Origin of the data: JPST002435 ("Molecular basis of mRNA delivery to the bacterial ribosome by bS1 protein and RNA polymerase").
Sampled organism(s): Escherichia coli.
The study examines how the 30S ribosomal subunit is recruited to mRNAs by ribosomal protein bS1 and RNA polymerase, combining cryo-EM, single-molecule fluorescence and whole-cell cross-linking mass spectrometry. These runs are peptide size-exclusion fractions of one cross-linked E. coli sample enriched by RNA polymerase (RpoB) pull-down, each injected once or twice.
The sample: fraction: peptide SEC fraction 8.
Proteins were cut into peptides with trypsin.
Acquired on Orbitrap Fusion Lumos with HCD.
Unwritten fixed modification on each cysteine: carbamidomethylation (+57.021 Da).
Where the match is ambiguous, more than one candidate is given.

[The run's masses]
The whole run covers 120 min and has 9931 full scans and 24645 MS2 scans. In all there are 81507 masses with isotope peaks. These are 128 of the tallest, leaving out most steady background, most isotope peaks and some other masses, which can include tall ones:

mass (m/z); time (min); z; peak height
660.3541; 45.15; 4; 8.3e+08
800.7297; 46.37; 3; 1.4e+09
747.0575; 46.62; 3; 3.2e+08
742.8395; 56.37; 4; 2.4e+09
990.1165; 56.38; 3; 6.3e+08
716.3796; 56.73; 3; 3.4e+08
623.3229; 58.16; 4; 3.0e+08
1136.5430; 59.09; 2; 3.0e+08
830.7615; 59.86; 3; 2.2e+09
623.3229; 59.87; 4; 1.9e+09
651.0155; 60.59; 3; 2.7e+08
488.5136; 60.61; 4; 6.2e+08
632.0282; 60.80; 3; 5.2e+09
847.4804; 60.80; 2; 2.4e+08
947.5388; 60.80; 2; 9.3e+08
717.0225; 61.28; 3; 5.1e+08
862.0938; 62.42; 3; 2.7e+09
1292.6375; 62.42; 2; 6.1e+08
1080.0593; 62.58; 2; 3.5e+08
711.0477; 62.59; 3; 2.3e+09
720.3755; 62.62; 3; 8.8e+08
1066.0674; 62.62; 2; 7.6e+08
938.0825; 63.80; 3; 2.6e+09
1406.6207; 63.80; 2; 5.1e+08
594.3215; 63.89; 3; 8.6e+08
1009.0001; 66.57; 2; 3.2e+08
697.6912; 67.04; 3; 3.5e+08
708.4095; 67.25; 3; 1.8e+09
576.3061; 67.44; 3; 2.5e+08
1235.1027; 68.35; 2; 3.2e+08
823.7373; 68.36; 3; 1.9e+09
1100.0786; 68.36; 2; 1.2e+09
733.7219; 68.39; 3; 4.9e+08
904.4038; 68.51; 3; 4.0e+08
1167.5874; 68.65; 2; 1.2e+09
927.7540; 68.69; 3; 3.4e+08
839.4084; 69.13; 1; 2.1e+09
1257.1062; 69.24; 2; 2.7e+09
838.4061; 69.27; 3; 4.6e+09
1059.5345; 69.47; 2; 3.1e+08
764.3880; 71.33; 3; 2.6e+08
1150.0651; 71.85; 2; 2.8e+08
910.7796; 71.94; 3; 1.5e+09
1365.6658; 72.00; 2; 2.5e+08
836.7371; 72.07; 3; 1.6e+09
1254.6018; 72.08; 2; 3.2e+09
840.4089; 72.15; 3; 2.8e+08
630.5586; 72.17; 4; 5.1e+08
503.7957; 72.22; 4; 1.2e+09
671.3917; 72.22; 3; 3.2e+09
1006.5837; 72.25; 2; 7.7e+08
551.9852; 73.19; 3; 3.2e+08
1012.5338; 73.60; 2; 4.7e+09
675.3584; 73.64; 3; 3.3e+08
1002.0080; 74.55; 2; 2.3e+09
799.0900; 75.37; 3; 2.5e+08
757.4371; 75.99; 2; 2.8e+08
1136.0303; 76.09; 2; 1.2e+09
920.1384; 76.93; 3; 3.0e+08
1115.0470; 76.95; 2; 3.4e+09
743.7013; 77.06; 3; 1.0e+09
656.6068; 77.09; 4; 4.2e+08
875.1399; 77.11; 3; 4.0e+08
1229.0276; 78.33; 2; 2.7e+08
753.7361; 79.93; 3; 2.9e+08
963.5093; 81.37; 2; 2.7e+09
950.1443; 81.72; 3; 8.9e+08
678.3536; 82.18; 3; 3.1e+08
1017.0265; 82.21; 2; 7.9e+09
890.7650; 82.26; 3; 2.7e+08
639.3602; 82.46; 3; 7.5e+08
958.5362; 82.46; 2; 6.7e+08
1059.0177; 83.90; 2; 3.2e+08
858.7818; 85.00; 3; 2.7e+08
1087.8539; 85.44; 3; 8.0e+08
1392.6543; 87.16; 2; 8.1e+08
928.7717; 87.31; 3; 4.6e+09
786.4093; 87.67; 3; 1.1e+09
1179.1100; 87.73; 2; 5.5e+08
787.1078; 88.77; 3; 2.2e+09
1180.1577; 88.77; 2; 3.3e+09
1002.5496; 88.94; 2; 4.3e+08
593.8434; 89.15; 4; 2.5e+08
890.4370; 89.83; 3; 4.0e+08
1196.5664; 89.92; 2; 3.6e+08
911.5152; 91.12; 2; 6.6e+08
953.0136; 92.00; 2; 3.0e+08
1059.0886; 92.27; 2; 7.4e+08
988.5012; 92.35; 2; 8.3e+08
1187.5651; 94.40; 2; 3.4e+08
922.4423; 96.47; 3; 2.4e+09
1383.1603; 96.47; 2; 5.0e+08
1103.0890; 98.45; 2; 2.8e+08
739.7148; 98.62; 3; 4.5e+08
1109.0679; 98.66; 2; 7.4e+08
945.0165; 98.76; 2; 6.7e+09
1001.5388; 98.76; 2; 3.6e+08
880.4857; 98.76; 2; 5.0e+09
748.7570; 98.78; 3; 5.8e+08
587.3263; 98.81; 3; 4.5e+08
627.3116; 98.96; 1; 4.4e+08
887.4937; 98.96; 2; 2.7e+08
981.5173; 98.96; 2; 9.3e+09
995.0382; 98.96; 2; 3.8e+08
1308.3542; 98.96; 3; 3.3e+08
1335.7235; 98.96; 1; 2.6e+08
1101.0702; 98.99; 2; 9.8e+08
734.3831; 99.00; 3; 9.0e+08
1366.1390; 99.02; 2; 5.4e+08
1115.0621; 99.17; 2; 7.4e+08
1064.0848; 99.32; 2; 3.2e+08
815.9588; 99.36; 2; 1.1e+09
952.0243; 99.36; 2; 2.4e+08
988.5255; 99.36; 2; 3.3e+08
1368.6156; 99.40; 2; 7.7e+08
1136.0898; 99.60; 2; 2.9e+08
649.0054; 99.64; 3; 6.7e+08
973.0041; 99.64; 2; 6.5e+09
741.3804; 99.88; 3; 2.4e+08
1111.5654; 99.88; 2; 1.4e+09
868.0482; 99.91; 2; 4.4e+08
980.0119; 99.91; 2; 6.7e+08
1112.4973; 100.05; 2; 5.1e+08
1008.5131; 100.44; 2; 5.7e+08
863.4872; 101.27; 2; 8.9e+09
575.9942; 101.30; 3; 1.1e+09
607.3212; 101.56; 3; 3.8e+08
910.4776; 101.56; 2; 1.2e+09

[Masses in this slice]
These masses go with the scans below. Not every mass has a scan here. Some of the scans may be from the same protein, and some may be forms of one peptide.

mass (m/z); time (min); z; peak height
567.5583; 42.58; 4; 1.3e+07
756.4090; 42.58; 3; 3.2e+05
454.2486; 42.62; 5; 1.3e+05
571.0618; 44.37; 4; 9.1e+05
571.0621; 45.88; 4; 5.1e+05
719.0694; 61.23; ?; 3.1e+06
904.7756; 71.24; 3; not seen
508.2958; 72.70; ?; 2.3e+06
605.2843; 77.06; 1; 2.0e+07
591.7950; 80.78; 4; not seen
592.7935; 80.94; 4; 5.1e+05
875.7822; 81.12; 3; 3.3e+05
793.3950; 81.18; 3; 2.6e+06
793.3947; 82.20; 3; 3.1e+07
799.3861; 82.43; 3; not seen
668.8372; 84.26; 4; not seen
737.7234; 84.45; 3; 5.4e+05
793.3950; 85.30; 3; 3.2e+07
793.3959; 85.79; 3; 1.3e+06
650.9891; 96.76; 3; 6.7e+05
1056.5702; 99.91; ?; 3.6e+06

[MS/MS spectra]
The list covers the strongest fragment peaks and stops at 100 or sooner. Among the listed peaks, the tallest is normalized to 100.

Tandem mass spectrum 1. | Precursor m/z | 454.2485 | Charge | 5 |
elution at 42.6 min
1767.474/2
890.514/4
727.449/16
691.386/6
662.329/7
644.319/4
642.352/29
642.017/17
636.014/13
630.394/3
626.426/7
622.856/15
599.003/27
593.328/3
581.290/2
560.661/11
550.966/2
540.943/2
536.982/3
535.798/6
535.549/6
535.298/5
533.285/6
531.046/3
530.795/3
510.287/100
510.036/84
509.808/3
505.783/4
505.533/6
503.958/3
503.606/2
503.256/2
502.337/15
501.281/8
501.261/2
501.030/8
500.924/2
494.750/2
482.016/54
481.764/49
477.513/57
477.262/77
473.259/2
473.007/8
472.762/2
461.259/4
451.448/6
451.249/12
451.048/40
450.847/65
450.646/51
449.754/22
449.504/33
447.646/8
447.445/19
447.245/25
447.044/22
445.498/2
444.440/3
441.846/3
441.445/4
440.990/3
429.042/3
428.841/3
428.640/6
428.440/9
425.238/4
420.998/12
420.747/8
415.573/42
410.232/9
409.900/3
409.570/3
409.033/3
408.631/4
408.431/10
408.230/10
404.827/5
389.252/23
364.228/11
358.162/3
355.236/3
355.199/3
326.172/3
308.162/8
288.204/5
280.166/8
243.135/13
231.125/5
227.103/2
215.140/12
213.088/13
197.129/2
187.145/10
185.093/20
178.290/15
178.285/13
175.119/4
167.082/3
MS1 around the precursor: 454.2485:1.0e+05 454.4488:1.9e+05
Hits:
1. ETLEDAVKHPEKYPQLTIR - very high
Matched peaks: 175.119 y1, 213.088 b2-H2O, 288.204 y2, 326.172 b3-H2O, 355.199 int. PEK, 358.162 int. LED, 364.228 y6(2+), 389.252 y3, 408.230 y17(5+), 408.431 y17(5+) iso1, 408.631 y17(5+) iso2, 415.573 y10(3+), 428.440 y18(5+), 428.640 y18(5+) iso1, 428.841 y18(5+) iso2, 429.042 y18(5+) iso3, 450.646 prec-H2O(5+), 450.847 prec-NH3(5+), 451.048 prec-NH3(5+) iso1, 451.249 prec-NH3(5+) iso2, 451.448 prec-NH3(5+) iso3, 461.259 y11(3+), 502.337 y4, 503.256 b9-H2O(2+), 503.958 y12(3+), 509.808 y8(2+), 536.982 y13(3+), 560.661 y14(3+), 599.003 y15(3+), 622.856 y10(2+), 630.394 y5, 642.017 y16(3+), 642.352 y16(3+) iso1, 691.386 y11(2+), 727.449 y6, 890.514 y7

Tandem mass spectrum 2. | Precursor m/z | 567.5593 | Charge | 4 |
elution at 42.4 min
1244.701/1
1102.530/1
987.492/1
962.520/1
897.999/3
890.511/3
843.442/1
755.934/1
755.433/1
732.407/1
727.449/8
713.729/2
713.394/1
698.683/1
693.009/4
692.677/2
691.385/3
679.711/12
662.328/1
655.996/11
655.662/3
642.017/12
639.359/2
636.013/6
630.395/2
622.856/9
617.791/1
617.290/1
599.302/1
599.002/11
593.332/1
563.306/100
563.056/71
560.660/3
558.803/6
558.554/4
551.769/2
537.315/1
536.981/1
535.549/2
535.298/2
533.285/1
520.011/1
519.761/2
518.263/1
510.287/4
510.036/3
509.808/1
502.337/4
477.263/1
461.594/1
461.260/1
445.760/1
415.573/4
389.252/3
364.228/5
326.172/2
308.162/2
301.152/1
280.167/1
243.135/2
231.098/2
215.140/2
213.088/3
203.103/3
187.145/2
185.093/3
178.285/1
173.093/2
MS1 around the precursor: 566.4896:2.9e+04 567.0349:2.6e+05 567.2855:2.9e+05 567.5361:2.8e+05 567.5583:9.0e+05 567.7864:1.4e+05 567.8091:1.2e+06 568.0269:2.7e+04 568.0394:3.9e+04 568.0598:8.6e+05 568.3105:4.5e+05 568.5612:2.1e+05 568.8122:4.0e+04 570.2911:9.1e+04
Same neutral mass as scan 1, in a different charge state and at about the same time. The peaks in common include that scan's y10(2+), y10(3+), y11(2+), y11(3+), y13(3+), y14(3+), y15(3+) and y16(3+).
Hits:
1. ETLEDAVKHPEKYPQLTIR - very high
Matched peaks: 187.145 int. TL-CO, 203.103 a2, 213.088 b2-H2O, 215.140 int. TL, 231.098 b2, 243.135 int. LE, 326.172 b3-H2O, 364.228 y6(2+), 389.252 y3, 415.573 y10(3+), 445.760 y7(2+), 461.260 y11(3+), 461.594 y11(3+) iso1, 502.337 y4, 509.808 y8(2+), 510.036 y17(4+), 510.287 y17(4+) iso1, 518.263 int. PEKY, 535.298 y18(4+), 535.549 y18(4+) iso1, 536.981 y13(3+), 537.315 y13(3+) iso1, 560.660 y14(3+), 563.056 prec-H2O(4+), 563.306 prec-NH3(4+), 599.002 y15(3+), 622.856 y10(2+), 630.395 y5, 642.017 y16(3+), 679.711 y17(3+), 691.385 y11(2+), 713.394 y18(3+), 713.729 y18(3+) iso1, 727.449 y6, 755.433 y12(2+), 755.934 y12(2+) iso1, 890.511 y7, 897.999 y15(2+), 962.520 y16(2+), 1244.701 y10

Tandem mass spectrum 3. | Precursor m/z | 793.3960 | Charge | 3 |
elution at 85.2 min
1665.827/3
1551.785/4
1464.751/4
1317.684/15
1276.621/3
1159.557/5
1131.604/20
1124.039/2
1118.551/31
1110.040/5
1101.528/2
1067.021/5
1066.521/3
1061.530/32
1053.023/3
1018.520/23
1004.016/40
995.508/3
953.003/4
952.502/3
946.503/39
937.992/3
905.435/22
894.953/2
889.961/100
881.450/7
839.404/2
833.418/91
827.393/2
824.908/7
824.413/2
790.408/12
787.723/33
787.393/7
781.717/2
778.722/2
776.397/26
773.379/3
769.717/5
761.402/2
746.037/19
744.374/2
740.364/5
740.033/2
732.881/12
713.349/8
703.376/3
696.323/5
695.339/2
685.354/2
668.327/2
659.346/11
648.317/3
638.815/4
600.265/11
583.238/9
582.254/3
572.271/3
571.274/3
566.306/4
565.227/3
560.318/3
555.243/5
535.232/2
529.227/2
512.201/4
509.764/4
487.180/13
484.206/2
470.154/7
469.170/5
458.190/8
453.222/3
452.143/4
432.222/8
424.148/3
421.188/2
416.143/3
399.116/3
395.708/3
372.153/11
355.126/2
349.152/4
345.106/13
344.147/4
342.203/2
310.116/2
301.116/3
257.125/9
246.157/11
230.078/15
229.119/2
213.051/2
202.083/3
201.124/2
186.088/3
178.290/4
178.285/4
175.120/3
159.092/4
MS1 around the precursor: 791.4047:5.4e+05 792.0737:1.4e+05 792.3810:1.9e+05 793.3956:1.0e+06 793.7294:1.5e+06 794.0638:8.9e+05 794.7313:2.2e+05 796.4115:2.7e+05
Hits:
1. AANDDLLNSFWLLDSE(me)KGEAR - high
Matched peaks: 159.092 W immonium, 175.120 y1, 186.088 int. AN, 201.124 int. DL-CO, 202.083 int. NS, 229.119 int. DL, 230.078 int. ND, 246.157 y2, 257.125 b3, 301.116 int. AND, 342.203 int. DLL, 344.147 int. DDL, 345.106 int. NDD, 349.152 int. NSF, 355.126 b4-NH3, 372.153 b4, 395.708 y7(2+), 416.143 int. ANDD, 421.188 int. SFW, 432.222 y4, 453.222 y8(2+), 458.190 int. NDDL, 469.170 b5-H2O, 470.154 b5-NH3, 487.180 b5, 509.764 y9(2+), 535.232 int. NSFW, 560.318 y5, 566.306 y10(2+), 572.271 a6, 582.254 b6-H2O, 583.238 b6-NH3, 600.265 b6, 659.346 y11(2+), 685.354 a7, 695.339 b7-H2O, 696.323 b7-NH3, 703.376 y6, 713.349 b7, 732.881 y12(2+), 746.037 y19(3+), 769.717 y20(3+), 773.379 y7-NH3, 776.397 y13(2+), 787.393 prec-H2O(3+), 787.723 prec-NH3(3+), 790.408 y7, 824.413 y14-H2O(2+), 824.908 y14-NH3(2+), 827.393 b8, 833.418 y14(2+), 881.450 y15-NH3(2+), 889.961 y15(2+), 905.435 y8, 937.992 y16-NH3(2+), 946.503 y16(2+), 995.508 y17-NH3(2+), 1004.016 y17(2+), 1018.520 y9, 1053.023 y18-NH3(2+), 1061.530 y18(2+), 1067.021 b19(2+), 1110.040 y19-NH3(2+), 1118.551 y19(2+), 1131.604 y10, 1317.684 y11, 1464.751 y12, 1551.785 y13, 1665.827 y14

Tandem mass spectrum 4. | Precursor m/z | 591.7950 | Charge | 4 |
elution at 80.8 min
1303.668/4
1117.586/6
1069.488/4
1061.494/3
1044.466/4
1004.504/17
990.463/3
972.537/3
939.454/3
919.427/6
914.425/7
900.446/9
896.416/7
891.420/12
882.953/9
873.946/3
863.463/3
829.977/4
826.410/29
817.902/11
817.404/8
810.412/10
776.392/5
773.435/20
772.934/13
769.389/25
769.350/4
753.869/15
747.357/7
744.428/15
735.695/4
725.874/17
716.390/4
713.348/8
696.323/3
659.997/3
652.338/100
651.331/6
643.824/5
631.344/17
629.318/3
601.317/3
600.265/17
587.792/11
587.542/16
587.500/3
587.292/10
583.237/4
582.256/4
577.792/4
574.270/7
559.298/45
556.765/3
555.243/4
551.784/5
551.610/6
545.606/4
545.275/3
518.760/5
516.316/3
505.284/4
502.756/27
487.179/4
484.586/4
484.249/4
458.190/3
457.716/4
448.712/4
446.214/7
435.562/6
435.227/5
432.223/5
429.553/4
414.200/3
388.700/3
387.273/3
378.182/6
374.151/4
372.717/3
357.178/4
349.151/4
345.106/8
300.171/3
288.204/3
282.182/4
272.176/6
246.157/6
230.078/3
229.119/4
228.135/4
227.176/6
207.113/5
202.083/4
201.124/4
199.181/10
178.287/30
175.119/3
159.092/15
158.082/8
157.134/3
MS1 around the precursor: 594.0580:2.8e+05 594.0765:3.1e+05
Against scan 3, this peptide measures about 14.02 Da lighter. Recurring here: scan 3's b5, b6, b7, y1, y2 and y4. Moved by the same mass, divided by the ion's charge: scan 3's y7 to 776.392, y7(2+) to 388.700, y8 to 891.420, y8(2+) to 446.214, y9 to 1004.504.
Hits:
1. AANDDLLNSFWLLDSEKGEAR - very high
Matched peaks: 159.092 W immonium, 175.119 y1, 199.181 int. LL-CO, 201.124 int. DL-CO, 202.083 int. NS, 227.176 int. LL, 228.135 int. LN, 229.119 int. DL, 230.078 int. ND, 246.157 y2, 272.176 int. WL-CO, 300.171 int. WL, 345.106 int. NDD, 349.151 int. NSF, 388.700 y7(2+), 432.223 y4, 435.227 y11(3+), 435.562 y11(3+) iso1, 446.214 y8(2+), 458.190 int. NDDL, 484.249 y12(3+), 484.586 y12(3+) iso1, 487.179 b5, 502.756 y9(2+), 559.298 y10(2+), 582.256 b6-H2O, 583.237 b6-NH3, 587.292 prec-H2O(4+), 587.542 prec-NH3(4+), 587.792 prec-NH3(4+) iso1, 600.265 b6, 643.824 y11-NH3(2+), 652.338 y11(2+), 696.323 b7-NH3, 713.348 b7, 725.874 y12(2+), 769.389 y13(2+), 776.392 y7, 817.404 y14-H2O(2+), 817.902 y14-NH3(2+), 826.410 y14(2+), 873.946 y15-H2O(2+), 882.953 y15(2+), 891.420 y8, 896.416 b9-H2O, 914.425 b9, 1004.504 y9, 1044.466 b10-NH3, 1061.494 b10, 1117.586 y10, 1303.668 y11

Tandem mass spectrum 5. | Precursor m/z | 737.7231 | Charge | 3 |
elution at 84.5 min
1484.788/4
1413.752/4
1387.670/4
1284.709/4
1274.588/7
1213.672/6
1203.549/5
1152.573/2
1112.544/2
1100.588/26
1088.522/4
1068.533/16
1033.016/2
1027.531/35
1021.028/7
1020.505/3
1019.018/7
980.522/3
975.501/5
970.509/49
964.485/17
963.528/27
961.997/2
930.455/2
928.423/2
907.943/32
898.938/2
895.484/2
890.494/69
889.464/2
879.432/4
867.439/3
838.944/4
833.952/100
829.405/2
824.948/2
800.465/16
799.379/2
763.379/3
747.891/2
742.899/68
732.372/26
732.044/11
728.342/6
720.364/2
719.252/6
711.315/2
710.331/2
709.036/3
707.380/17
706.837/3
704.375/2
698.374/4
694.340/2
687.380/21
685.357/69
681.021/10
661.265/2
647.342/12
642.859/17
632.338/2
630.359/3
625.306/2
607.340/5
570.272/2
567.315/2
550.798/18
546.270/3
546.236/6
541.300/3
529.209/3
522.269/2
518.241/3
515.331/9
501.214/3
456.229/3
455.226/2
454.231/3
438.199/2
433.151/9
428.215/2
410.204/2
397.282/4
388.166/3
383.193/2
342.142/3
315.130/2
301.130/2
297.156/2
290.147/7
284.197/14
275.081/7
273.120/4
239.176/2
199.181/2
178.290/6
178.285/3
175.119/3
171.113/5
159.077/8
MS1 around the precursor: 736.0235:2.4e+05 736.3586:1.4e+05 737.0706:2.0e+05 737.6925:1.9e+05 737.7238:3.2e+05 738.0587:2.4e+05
Hits:
1. GILLGEQLLADGTTMDWHLK - high
Matched peaks: 171.113 b2, 284.197 b3, 397.282 b4, 681.021 y18(3+), 694.340 y12(2+), 732.044 prec-NH3(3+), 732.372 prec-NH3(3+) iso1, 829.405 y6, 879.432 y15(2+), 898.938 y16-H2O(2+), 907.943 y16(2+), 930.455 y7, 964.485 y17(2+), 1021.028 y18(2+), 1088.522 y9, 1203.549 y10, 1274.588 y11, 1387.670 y12

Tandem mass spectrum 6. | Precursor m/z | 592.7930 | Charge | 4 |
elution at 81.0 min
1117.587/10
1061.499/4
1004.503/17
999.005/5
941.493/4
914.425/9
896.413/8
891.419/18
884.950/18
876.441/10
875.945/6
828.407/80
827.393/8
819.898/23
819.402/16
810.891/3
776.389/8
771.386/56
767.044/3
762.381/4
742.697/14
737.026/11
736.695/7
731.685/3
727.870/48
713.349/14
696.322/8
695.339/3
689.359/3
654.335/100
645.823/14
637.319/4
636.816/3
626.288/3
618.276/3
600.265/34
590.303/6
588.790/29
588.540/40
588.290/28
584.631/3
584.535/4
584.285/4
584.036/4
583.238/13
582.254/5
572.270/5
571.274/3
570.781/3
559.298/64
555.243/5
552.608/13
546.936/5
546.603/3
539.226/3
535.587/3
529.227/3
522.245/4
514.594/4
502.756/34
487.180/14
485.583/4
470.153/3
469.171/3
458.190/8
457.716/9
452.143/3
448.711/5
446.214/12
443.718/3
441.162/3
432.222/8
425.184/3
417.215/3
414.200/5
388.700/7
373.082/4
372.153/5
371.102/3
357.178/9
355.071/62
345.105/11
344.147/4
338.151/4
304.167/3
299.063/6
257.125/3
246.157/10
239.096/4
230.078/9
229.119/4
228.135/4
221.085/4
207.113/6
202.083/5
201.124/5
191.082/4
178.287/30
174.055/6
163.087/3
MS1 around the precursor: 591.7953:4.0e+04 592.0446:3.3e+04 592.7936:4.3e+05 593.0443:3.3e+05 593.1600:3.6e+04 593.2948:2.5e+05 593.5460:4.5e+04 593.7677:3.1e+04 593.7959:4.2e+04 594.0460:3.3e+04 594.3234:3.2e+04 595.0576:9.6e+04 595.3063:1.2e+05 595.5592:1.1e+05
Compared with scan 4, the neutral mass is about 3.99 Da heavier. Shared peaks include that scan's y7, y7(2+), y8, y8(2+), y9, y9(2+), y10 and y10(2+). Moved by the same mass, divided by the ion's charge: that scan's y11(2+) to 654.335, y12(2+) to 727.870, y12(3+) to 485.583, y13(2+) to 771.386, y14(2+) to 828.407.
Hits:
1. AANDDLLNSFW(kyn)LLDSEKGEAR - high
Matched peaks: 201.124 int. DL-CO, 202.083 int. NS, 228.135 int. LN, 229.119 int. DL, 230.078 int. ND, 246.157 y2, 257.125 b3, 304.167 int. W(kyn)L, 338.151 int. FW(kyn), 344.147 int. DDL, 345.105 int. NDD, 372.153 b4, 388.700 y7(2+), 425.184 int. SFW(kyn), 432.222 y4, 446.214 y8(2+), 458.190 int. NDDL, 469.171 b5-H2O, 470.153 b5-NH3, 485.583 y12(3+), 487.180 b5, 502.756 y9(2+), 514.594 y13(3+), 539.226 int. NSFW(kyn), 552.608 y14(3+), 559.298 y10(2+), 572.270 a6, 582.254 b6-H2O, 583.238 b6-NH3, 588.290 prec-H2O(4+), 588.540 prec-NH3(4+), 588.790 prec-NH3(4+) iso1, 590.303 y15(3+), 600.265 b6, 645.823 y11-NH3(2+), 654.335 y11(2+), 689.359 y6, 695.339 b7-H2O, 696.322 b7-NH3, 713.349 b7, 727.870 y12(2+), 742.697 y19(3+), 762.381 y13-H2O(2+), 771.386 y13(2+), 776.389 y7, 819.402 y14-H2O(2+), 819.898 y14-NH3(2+), 827.393 b8, 828.407 y14(2+), 875.945 y15-H2O(2+), 876.441 y15-NH3(2+), 884.950 y15(2+), 891.419 y8, 896.413 b9-H2O, 914.425 b9, 941.493 y16(2+), 999.005 y17(2+), 1004.503 y9, 1061.499 b10, 1117.587 y10

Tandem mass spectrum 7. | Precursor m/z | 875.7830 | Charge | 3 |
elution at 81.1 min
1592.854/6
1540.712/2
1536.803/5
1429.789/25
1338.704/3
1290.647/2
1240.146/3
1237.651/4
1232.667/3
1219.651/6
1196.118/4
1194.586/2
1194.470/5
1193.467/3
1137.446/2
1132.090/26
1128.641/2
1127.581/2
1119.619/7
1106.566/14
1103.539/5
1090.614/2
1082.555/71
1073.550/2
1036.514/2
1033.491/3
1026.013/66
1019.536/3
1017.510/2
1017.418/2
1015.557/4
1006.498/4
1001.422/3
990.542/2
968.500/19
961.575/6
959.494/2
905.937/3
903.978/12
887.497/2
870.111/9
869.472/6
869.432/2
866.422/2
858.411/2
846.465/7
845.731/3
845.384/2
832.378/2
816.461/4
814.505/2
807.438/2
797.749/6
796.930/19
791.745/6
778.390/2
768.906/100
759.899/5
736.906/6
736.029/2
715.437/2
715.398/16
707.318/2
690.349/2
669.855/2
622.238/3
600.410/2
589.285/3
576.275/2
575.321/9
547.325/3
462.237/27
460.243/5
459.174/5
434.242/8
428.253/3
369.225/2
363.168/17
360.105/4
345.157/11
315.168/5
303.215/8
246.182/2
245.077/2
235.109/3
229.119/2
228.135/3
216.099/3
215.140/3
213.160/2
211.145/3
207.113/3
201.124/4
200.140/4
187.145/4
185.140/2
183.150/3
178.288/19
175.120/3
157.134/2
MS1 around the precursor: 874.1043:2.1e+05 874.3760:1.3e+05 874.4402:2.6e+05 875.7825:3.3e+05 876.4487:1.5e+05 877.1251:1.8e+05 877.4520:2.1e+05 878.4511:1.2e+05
Hits:
1. FSQVIDEDVYPILSLQSCLDKR - very high
Matched peaks: 175.120 y1, 183.150 int. PI-CO, 200.140 int. QV-CO, 201.124 int. LS, 207.113 a2, 211.145 int. PI, 213.160 int. VI, 216.099 int. SQ, 228.135 int. QV, 229.119 int. ID, 235.109 b2, 245.077 int. DE, 303.215 y2, 315.168 int. SQV, 345.157 b3-H2O, 360.105 int. DED, 363.168 b3, 428.253 int. SQVI, 434.242 a4, 459.174 int. DEDV, 462.237 b4, 547.325 a5, 575.321 b5, 690.349 b6, 715.398 y12(2+), 778.390 y6, 796.930 y13(2+), 797.749 y20(3+), 846.465 y14(2+), 870.111 prec-NH3(3+), 903.978 y15(2+), 959.494 y16-H2O(2+), 968.500 y16(2+), 1019.536 y8, 1026.013 y17(2+), 1033.491 b9, 1073.550 y18-H2O(2+), 1082.555 y18(2+), 1106.566 y9, 1132.090 y19(2+), 1196.118 y20(2+), 1219.651 y10, 1429.789 y12, 1592.854 y13

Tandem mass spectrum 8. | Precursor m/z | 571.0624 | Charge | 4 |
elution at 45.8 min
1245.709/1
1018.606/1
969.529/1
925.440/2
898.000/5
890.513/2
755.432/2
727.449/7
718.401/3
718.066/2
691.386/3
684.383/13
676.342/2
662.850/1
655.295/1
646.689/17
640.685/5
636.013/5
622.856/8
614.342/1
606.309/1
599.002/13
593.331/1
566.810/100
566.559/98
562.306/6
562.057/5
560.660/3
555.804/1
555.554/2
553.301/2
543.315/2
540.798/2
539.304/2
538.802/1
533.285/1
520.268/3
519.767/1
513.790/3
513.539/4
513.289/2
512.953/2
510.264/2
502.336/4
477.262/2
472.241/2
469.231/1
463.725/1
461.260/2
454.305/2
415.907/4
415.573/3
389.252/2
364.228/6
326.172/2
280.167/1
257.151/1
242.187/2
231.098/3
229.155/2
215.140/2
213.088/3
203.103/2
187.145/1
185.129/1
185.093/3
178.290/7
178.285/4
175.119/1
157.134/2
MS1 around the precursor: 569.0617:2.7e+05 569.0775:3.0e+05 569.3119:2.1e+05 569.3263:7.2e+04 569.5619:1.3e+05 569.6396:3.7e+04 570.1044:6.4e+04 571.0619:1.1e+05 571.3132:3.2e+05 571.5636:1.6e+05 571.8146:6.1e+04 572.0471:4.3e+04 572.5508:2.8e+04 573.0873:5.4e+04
Against scan 2, the neutral mass is about 14.01 Da heavier. The peaks in common include scan 2's y10(2+), y10(3+), y11(2+), y11(3+), y12(2+), y14(3+), y15(2+) and y15(3+). Shifted by that mass, divided by the ion's charge: scan 2's y16(2+) to 969.529, y16(3+) to 646.689, y17(3+) to 684.383, y17(4+) to 513.539, y18(3+) to 718.066.
Hits:
1. ETLE(me)DAVKHPEKYPQLTIR - high
Matched peaks: 175.119 y1, 187.145 int. TL-CO, 203.103 a2, 213.088 b2-H2O, 215.140 int. TL, 229.155 int. LE(me)-CO, 231.098 b2, 257.151 int. LE(me), 326.172 b3-H2O, 364.228 y6(2+), 389.252 y3, 415.573 y10(3+), 415.907 y10(3+) iso1, 461.260 y11(3+), 469.231 b4-H2O, 502.336 y4, 510.264 b9-H2O(2+), 513.539 y17(4+), 513.790 y17(4+) iso1, 538.802 y18(4+), 560.660 y14(3+), 566.559 prec-H2O(4+), 566.810 prec-NH3(4+), 599.002 y15(3+), 614.342 y10-NH3(2+), 622.856 y10(2+), 646.689 y16(3+), 655.295 b6-H2O, 684.383 y17(3+), 691.386 y11(2+), 718.066 y18(3+), 718.401 y18(3+) iso1, 727.449 y6, 755.432 y12(2+), 890.513 y7, 898.000 y15(2+), 969.529 y16(2+), 1018.606 y8

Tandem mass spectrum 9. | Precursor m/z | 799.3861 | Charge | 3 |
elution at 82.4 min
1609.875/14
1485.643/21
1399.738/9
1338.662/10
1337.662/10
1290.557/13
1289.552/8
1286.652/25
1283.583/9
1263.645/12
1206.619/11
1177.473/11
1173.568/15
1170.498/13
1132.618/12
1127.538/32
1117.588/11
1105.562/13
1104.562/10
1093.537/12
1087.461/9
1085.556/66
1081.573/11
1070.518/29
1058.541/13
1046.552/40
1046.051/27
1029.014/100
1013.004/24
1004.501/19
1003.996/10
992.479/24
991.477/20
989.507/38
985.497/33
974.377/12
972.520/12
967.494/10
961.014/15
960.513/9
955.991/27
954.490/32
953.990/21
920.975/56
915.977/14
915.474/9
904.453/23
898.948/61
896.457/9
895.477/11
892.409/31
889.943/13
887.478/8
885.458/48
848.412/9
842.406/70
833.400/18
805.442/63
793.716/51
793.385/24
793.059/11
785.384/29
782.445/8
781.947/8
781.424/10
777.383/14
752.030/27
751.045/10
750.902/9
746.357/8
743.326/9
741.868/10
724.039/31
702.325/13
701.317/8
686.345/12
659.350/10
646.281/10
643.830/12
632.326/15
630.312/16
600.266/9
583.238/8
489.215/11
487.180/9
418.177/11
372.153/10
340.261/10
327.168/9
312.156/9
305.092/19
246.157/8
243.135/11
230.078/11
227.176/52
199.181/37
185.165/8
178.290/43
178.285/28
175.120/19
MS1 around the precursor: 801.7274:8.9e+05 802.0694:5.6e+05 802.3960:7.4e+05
Compared with scan 4, the neutral mass is about 31.99 Da heavier. The peaks in common include that scan's b5, b6, y1, y2, y9 and y10. Shifted by that mass, divided by the ion's charge: scan 4's y12(2+) to 741.868, y13(2+) to 785.384, y14(2+) to 842.406, y15(2+) to 898.948.
Hits:
1. AANDDLLNSFW(diox)LLDSEKGEAR - high
Matched peaks: 175.120 y1, 246.157 y2, 372.153 b4, 487.180 b5, 583.238 b6-NH3, 600.266 b6, 741.868 y12(2+), 752.030 y19(3+), 785.384 y13(2+), 793.385 prec-H2O(3+), 793.716 prec-NH3(3+), 833.400 y14-H2O(2+), 842.406 y14(2+), 889.943 y15-H2O(2+), 898.948 y15(2+), 1003.996 y17-H2O(2+), 1004.501 y9, 1013.004 y17(2+), 1070.518 y18(2+), 1117.588 y10, 1127.538 y19(2+)

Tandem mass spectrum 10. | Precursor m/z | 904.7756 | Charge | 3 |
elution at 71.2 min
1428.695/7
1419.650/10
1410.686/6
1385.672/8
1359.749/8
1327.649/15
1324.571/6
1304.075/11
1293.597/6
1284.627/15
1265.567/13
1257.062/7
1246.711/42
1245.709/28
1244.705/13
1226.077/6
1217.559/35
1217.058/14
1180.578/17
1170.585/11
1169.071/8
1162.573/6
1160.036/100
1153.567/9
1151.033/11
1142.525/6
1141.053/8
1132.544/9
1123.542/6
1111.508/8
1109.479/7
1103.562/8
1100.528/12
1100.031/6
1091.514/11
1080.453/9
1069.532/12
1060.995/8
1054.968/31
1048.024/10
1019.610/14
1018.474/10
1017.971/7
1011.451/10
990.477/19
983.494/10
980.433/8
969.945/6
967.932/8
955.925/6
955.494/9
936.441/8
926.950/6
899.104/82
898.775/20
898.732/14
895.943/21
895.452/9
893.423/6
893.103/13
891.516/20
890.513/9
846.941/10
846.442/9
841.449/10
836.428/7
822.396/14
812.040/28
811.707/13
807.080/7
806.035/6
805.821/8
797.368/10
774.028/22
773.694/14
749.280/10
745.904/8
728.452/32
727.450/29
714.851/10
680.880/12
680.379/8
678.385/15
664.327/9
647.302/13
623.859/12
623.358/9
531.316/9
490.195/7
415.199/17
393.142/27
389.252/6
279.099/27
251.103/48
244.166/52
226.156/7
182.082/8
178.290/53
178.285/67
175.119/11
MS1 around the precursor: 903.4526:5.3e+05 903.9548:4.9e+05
Hits: unassigned

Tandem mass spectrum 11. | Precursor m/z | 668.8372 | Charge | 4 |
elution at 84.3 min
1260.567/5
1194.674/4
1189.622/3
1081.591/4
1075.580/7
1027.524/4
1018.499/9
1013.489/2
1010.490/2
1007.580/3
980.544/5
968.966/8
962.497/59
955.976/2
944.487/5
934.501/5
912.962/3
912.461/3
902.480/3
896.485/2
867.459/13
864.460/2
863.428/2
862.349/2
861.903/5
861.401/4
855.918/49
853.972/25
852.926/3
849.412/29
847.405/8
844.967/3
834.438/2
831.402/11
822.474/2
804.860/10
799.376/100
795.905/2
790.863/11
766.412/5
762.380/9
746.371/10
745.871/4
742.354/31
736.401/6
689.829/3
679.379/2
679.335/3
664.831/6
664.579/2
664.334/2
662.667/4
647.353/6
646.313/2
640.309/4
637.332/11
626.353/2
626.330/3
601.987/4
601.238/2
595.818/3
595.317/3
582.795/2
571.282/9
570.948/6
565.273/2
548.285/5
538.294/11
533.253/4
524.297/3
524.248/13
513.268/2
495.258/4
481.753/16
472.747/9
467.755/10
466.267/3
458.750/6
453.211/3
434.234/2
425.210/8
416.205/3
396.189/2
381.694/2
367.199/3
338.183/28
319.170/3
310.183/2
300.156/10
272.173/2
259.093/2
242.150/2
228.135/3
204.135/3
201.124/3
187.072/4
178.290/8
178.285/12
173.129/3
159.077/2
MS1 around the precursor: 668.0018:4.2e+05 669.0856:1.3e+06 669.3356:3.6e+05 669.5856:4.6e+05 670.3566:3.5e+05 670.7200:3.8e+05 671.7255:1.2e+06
Hits:
1. YRDLVDSLINFGDHYQVLADYR - very high
Matched peaks: 173.129 int. SL-CO, 201.124 int. SL, 228.135 int. IN, 319.170 y5(2+), 338.183 y2, 381.694 b6(2+), 416.205 b7-H2O(2+), 425.210 b7(2+), 453.211 y3, 472.747 b8-H2O(2+), 481.753 b8(2+), 524.248 y4, 533.253 y13(3+), 538.294 b9(2+), 548.285 b4, 570.948 y14(3+), 571.282 y14(3+) iso1, 582.795 y9(2+), 595.317 b10(2+), 595.818 b10(2+) iso1, 637.332 y5, 640.309 y10(2+), 646.313 b16(3+), 647.353 b5, 664.334 prec-H2O(4+), 664.579 prec-NH3(4+), 664.831 prec-NH3(4+) iso1, 679.335 b17(3+), 736.401 y6, 742.354 y12(2+), 745.871 b13-H2O(2+), 762.380 b6, 790.863 y13-NH3(2+), 799.376 y13(2+), 831.402 b7-H2O, 847.405 y14-NH3(2+), 849.412 b7, 855.918 y14(2+), 864.460 y7, 912.461 y15(2+), 912.962 y15(2+) iso1, 934.501 a8, 944.487 b8-H2O, 955.976 y16(2+), 962.497 b8, 968.966 b16(2+), 1010.490 y8-NH3, 1013.489 y17(2+), 1018.499 b17(2+), 1027.524 y8, 1075.580 b9, 1189.622 b10
Likely also present: DAIPTQSVLTITSNVVYGK (3+, m/z 669.37): 187.072 b2, 204.135 y2, 300.156 b3, 367.199 y3, 466.267 y4, 679.379 y6, 766.412 y7, 867.459 y8, 980.544 y9, 1081.591 y10, 1194.674 y11

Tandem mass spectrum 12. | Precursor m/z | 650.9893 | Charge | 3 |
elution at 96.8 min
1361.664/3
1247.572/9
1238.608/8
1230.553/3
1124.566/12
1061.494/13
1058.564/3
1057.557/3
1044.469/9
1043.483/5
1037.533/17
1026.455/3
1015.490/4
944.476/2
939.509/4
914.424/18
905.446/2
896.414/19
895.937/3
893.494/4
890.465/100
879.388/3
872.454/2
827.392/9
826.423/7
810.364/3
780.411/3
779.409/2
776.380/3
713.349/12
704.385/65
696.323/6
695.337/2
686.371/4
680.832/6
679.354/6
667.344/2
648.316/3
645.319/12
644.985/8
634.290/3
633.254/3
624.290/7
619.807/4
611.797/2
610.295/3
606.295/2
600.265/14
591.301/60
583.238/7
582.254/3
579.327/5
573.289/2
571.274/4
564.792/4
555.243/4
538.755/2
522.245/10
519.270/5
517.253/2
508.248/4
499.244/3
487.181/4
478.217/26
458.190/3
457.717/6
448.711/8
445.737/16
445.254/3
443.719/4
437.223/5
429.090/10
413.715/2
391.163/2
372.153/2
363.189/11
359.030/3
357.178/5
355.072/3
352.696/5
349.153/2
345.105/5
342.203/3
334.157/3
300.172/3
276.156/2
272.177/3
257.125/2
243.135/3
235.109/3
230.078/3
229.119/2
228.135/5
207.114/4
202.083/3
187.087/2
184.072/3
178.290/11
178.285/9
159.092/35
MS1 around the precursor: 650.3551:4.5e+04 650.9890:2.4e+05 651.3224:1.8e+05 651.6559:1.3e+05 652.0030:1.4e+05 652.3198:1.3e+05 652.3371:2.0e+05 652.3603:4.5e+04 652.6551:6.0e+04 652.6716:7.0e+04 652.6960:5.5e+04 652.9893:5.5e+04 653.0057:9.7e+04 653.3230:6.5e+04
Relative to scan 4, this peptide measures about 413.20 Da lighter. Recurring here: scan 4's b5, b6, b7, b9 and b10. Moved by the same mass, divided by the ion's charge: that scan's y7 to 363.189 (y3 here), y8 to 478.217 (y4 here), y9 to 591.301 (y5 here), y10 to 704.385 (y6 here), y10(2+) to 352.696 (y6(2+) here).
Hits:
1. AANDDLLNSFWLLDSEK - very high
Matched peaks: 159.092 W immonium, 184.072 int. NS-H2O, 202.083 int. NS, 207.114 int. SF-CO, 228.135 int. LN, 229.119 int. DL, 230.078 int. ND, 235.109 int. SF, 257.125 b3, 272.177 int. WL-CO, 276.156 y2, 300.172 int. WL, 334.157 int. FW, 342.203 int. DLL, 345.105 int. NDD, 349.153 int. NSF, 352.696 y6(2+), 363.189 y3, 372.153 b4, 437.223 y7-NH3(2+), 445.737 y7(2+), 458.190 int. NDDL, 478.217 y4, 487.181 b5, 519.270 y8(2+), 573.289 y5-H2O, 582.254 b6-H2O, 583.238 b6-NH3, 591.301 y5, 600.265 b6, 619.807 y10(2+), 644.985 prec-H2O(3+), 645.319 prec-NH3(3+), 667.344 y11-H2O(2+), 686.371 y6-H2O, 695.337 b7-H2O, 696.323 b7-NH3, 704.385 y6, 713.349 b7, 810.364 b8-NH3, 827.392 b8, 872.454 y7-H2O, 890.465 y7, 895.937 y15-H2O(2+), 896.414 b9-H2O, 914.424 b9, 1037.533 y8, 1043.483 b10-H2O, 1044.469 b10-NH3, 1061.494 b10, 1124.566 y9, 1230.553 b11-NH3, 1238.608 y10, 1247.572 b11

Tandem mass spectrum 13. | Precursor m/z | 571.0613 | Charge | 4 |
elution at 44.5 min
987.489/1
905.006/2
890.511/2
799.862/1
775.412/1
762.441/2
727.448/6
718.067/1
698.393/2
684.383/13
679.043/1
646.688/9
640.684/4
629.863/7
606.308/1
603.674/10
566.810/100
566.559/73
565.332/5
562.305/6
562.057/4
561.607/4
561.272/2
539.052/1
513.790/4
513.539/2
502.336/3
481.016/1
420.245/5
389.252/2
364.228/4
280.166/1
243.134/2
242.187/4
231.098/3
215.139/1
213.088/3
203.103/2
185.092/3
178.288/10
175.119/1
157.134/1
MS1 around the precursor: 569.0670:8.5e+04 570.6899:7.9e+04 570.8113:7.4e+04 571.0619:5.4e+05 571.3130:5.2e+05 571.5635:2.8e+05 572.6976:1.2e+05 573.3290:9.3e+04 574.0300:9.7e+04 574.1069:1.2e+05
The same precursor as scan 8. A modification may sit on another residue here, which would move the fragments between the two sites. Shared peaks include scan 8's y4, y6, y6(2+), y7, y16(3+), y17(3+), y17(4+) and y18(3+).
Hits:
1. ETLEDAVKHPE(me)KYPQLTIR - moderate
2. ETLEDAVKHPEK(me)YPQLTIR - very low
Same sequence; the site is what is uncertain.
Matched peaks, assuming the first: 175.119 y1, 203.103 a2, 213.088 b2-H2O, 215.139 int. TL, 231.098 b2, 243.134 int. LE, 364.228 y6(2+), 389.252 y3, 420.245 y10(3+), 502.336 y4, 513.539 y17(4+), 513.790 y17(4+) iso1, 565.332 y14(3+), 566.559 prec-H2O(4+), 566.810 prec-NH3(4+), 603.674 y15(3+), 629.863 y10(2+), 646.688 y16(3+), 684.383 y17(3+), 698.393 y11(2+), 718.067 y18(3+), 727.448 y6, 762.441 y12(2+), 890.511 y7, 905.006 y15(2+)

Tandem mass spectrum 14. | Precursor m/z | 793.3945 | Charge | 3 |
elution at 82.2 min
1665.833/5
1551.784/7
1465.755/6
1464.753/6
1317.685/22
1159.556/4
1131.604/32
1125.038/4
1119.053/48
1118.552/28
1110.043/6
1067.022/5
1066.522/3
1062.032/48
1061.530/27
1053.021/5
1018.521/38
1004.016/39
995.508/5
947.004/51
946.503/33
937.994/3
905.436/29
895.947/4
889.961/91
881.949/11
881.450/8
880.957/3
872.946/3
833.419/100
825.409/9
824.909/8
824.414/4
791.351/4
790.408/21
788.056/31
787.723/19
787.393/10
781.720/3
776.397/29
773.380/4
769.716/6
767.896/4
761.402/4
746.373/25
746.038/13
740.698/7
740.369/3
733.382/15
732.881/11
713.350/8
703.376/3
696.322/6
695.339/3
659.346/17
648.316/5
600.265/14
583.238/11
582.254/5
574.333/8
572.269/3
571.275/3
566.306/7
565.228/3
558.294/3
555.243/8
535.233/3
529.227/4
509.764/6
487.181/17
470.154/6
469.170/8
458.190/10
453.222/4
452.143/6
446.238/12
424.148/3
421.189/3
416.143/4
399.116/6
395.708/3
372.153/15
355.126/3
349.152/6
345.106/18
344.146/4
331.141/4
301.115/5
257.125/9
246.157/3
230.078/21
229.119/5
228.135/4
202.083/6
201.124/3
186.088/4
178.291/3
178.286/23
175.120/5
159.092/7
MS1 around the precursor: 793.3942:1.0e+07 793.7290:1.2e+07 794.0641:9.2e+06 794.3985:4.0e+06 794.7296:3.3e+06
Same precursor as scan 3, but 3 min earlier. A modification may sit on another residue here, which would move the fragments between the two sites. The peaks in common include that scan's y14(2+), y15(2+), y16(2+), y17(2+), y18(2+), y19(2+), y19(3+) and y20(3+).
Hits:
1. AANDDLLNSFWLLDSEKGE(me)AR - high
Matched peaks: 159.092 W immonium, 175.120 y1, 186.088 int. AN, 201.124 int. DL-CO, 202.083 int. NS, 228.135 int. LN, 229.119 int. DL, 230.078 int. ND, 246.157 y2, 257.125 b3, 301.115 int. AND, 331.141 int. NSF-H2O, 344.146 int. DDL, 345.106 int. NDD, 349.152 int. NSF, 355.126 b4-NH3, 372.153 b4, 395.708 y7(2+), 416.143 int. ANDD, 421.189 int. SFW, 446.238 y4, 453.222 y8(2+), 458.190 int. NDDL, 469.170 b5-H2O, 470.154 b5-NH3, 487.181 b5, 509.764 y9(2+), 535.233 int. NSFW, 566.306 y10(2+), 572.269 a6, 574.333 y5, 582.254 b6-H2O, 583.238 b6-NH3, 600.265 b6, 659.346 y11(2+), 695.339 b7-H2O, 696.322 b7-NH3, 703.376 y6, 713.350 b7, 732.881 y12(2+), 733.382 y12(2+) iso1, 746.038 y19(3+), 746.373 y19(3+) iso1, 769.716 y20(3+), 773.380 y7-NH3, 776.397 y13(2+), 787.393 prec-H2O(3+), 787.723 prec-NH3(3+), 788.056 prec-NH3(3+) iso1, 790.408 y7, 824.414 y14-H2O(2+), 824.909 y14-NH3(2+), 825.409 y14-NH3(2+) iso1, 833.419 y14(2+), 880.957 y15-H2O(2+), 881.450 y15-NH3(2+), 881.949 y15-NH3(2+) iso1, 889.961 y15(2+), 905.436 y8, 937.994 y16-NH3(2+), 946.503 y16(2+), 947.004 y16(2+) iso1, 995.508 y17-NH3(2+), 1004.016 y17(2+), 1018.521 y9, 1053.021 y18-NH3(2+), 1061.530 y18(2+), 1062.032 y18(2+) iso1, 1067.022 b19(2+), 1110.043 y19-NH3(2+), 1118.552 y19(2+), 1119.053 y19(2+) iso1, 1131.604 y10, 1317.685 y11, 1464.753 y12, 1465.755 y12 iso1, 1551.784 y13, 1665.833 y14

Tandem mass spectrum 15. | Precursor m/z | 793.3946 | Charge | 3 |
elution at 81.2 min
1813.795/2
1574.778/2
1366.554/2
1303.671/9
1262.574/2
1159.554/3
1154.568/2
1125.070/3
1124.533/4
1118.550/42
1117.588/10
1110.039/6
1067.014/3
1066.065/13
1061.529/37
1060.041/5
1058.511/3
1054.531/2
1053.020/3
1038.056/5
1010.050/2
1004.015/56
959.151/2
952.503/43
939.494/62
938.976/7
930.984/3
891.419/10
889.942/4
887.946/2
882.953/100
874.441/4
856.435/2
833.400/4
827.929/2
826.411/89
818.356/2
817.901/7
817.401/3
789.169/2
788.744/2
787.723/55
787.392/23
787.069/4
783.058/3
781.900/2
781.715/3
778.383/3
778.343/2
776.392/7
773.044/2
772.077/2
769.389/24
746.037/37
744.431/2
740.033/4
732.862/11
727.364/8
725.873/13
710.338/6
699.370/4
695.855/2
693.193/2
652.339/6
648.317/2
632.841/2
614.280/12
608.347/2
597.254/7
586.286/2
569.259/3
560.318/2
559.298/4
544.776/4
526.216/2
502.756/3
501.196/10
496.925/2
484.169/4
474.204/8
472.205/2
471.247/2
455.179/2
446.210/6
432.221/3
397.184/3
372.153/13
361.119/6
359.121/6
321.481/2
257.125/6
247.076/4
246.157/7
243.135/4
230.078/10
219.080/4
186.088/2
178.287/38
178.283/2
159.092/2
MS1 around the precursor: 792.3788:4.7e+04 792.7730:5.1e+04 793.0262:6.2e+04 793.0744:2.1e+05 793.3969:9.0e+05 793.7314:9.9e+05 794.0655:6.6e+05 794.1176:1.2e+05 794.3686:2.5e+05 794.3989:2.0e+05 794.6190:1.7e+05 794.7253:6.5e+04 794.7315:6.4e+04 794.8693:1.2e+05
Hits: not identified

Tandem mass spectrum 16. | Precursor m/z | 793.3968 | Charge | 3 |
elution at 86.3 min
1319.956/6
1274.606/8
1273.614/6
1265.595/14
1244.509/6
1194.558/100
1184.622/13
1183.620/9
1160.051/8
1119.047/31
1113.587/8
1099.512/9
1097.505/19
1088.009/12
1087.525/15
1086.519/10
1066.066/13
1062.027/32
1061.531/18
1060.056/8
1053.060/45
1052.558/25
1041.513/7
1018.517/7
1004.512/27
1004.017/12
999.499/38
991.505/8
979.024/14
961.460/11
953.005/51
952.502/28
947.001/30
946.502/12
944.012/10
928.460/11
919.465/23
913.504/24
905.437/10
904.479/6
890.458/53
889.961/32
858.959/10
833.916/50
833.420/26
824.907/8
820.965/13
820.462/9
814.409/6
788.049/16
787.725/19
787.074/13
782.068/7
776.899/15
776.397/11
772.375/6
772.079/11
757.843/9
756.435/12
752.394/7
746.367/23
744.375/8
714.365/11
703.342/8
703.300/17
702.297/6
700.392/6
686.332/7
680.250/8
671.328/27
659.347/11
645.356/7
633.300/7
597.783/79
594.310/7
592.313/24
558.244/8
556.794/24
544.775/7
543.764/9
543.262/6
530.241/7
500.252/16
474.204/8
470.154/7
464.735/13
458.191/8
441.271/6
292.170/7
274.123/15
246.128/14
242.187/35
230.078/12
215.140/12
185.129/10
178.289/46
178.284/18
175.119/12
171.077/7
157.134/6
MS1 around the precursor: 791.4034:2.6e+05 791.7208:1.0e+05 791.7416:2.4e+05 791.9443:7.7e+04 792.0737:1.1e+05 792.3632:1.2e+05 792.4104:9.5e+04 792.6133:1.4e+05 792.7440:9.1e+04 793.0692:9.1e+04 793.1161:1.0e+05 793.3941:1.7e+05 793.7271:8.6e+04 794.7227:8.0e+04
Hits: none found

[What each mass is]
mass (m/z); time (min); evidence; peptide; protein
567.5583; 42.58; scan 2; ETLEDAVKHPEKYPQLTIR; grcA
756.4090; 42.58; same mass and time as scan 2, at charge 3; ETLEDAVKHPEKYPQLTIR; grcA
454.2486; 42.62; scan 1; ETLEDAVKHPEKYPQLTIR; grcA
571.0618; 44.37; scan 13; ETLEDAVKHPE(me)KYPQLTIR (site uncertain); grcA
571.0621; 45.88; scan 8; ETLE(me)DAVKHPEKYPQLTIR; grcA
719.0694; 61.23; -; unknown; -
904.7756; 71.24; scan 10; unknown; -
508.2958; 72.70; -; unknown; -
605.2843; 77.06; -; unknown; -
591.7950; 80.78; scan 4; AANDDLLNSFWLLDSEKGEAR; grcA
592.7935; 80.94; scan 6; AANDDLLNSFW(kyn)LLDSEKGEAR; grcA
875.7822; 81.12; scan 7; FSQVIDEDVYPILSLQSCLDKR; argH
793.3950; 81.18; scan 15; unknown; -
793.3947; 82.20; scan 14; AANDDLLNSFWLLDSEKGE(me)AR; grcA
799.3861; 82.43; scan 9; AANDDLLNSFW(diox)LLDSEKGEAR; grcA
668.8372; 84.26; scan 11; YRDLVDSLINFGDHYQVLADYR; glgP
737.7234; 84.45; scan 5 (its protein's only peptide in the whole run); GILLGEQLLADGTTMDWHLK; ydiU (or a close relative) (rests on one peptide)
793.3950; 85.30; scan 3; AANDDLLNSFWLLDSE(me)KGEAR; grcA
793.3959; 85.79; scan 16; unknown; -
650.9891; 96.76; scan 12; AANDDLLNSFWLLDSEK; grcA
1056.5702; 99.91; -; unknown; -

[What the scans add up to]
- Scans 1, 2, 3, 4, 6, 8, 9, 12, 13 and 14: 3 peptides of Autonomous glycyl radical cofactor (grcA, P68067). These scans cover residues 10-30 and 81-99 of its 127 residues.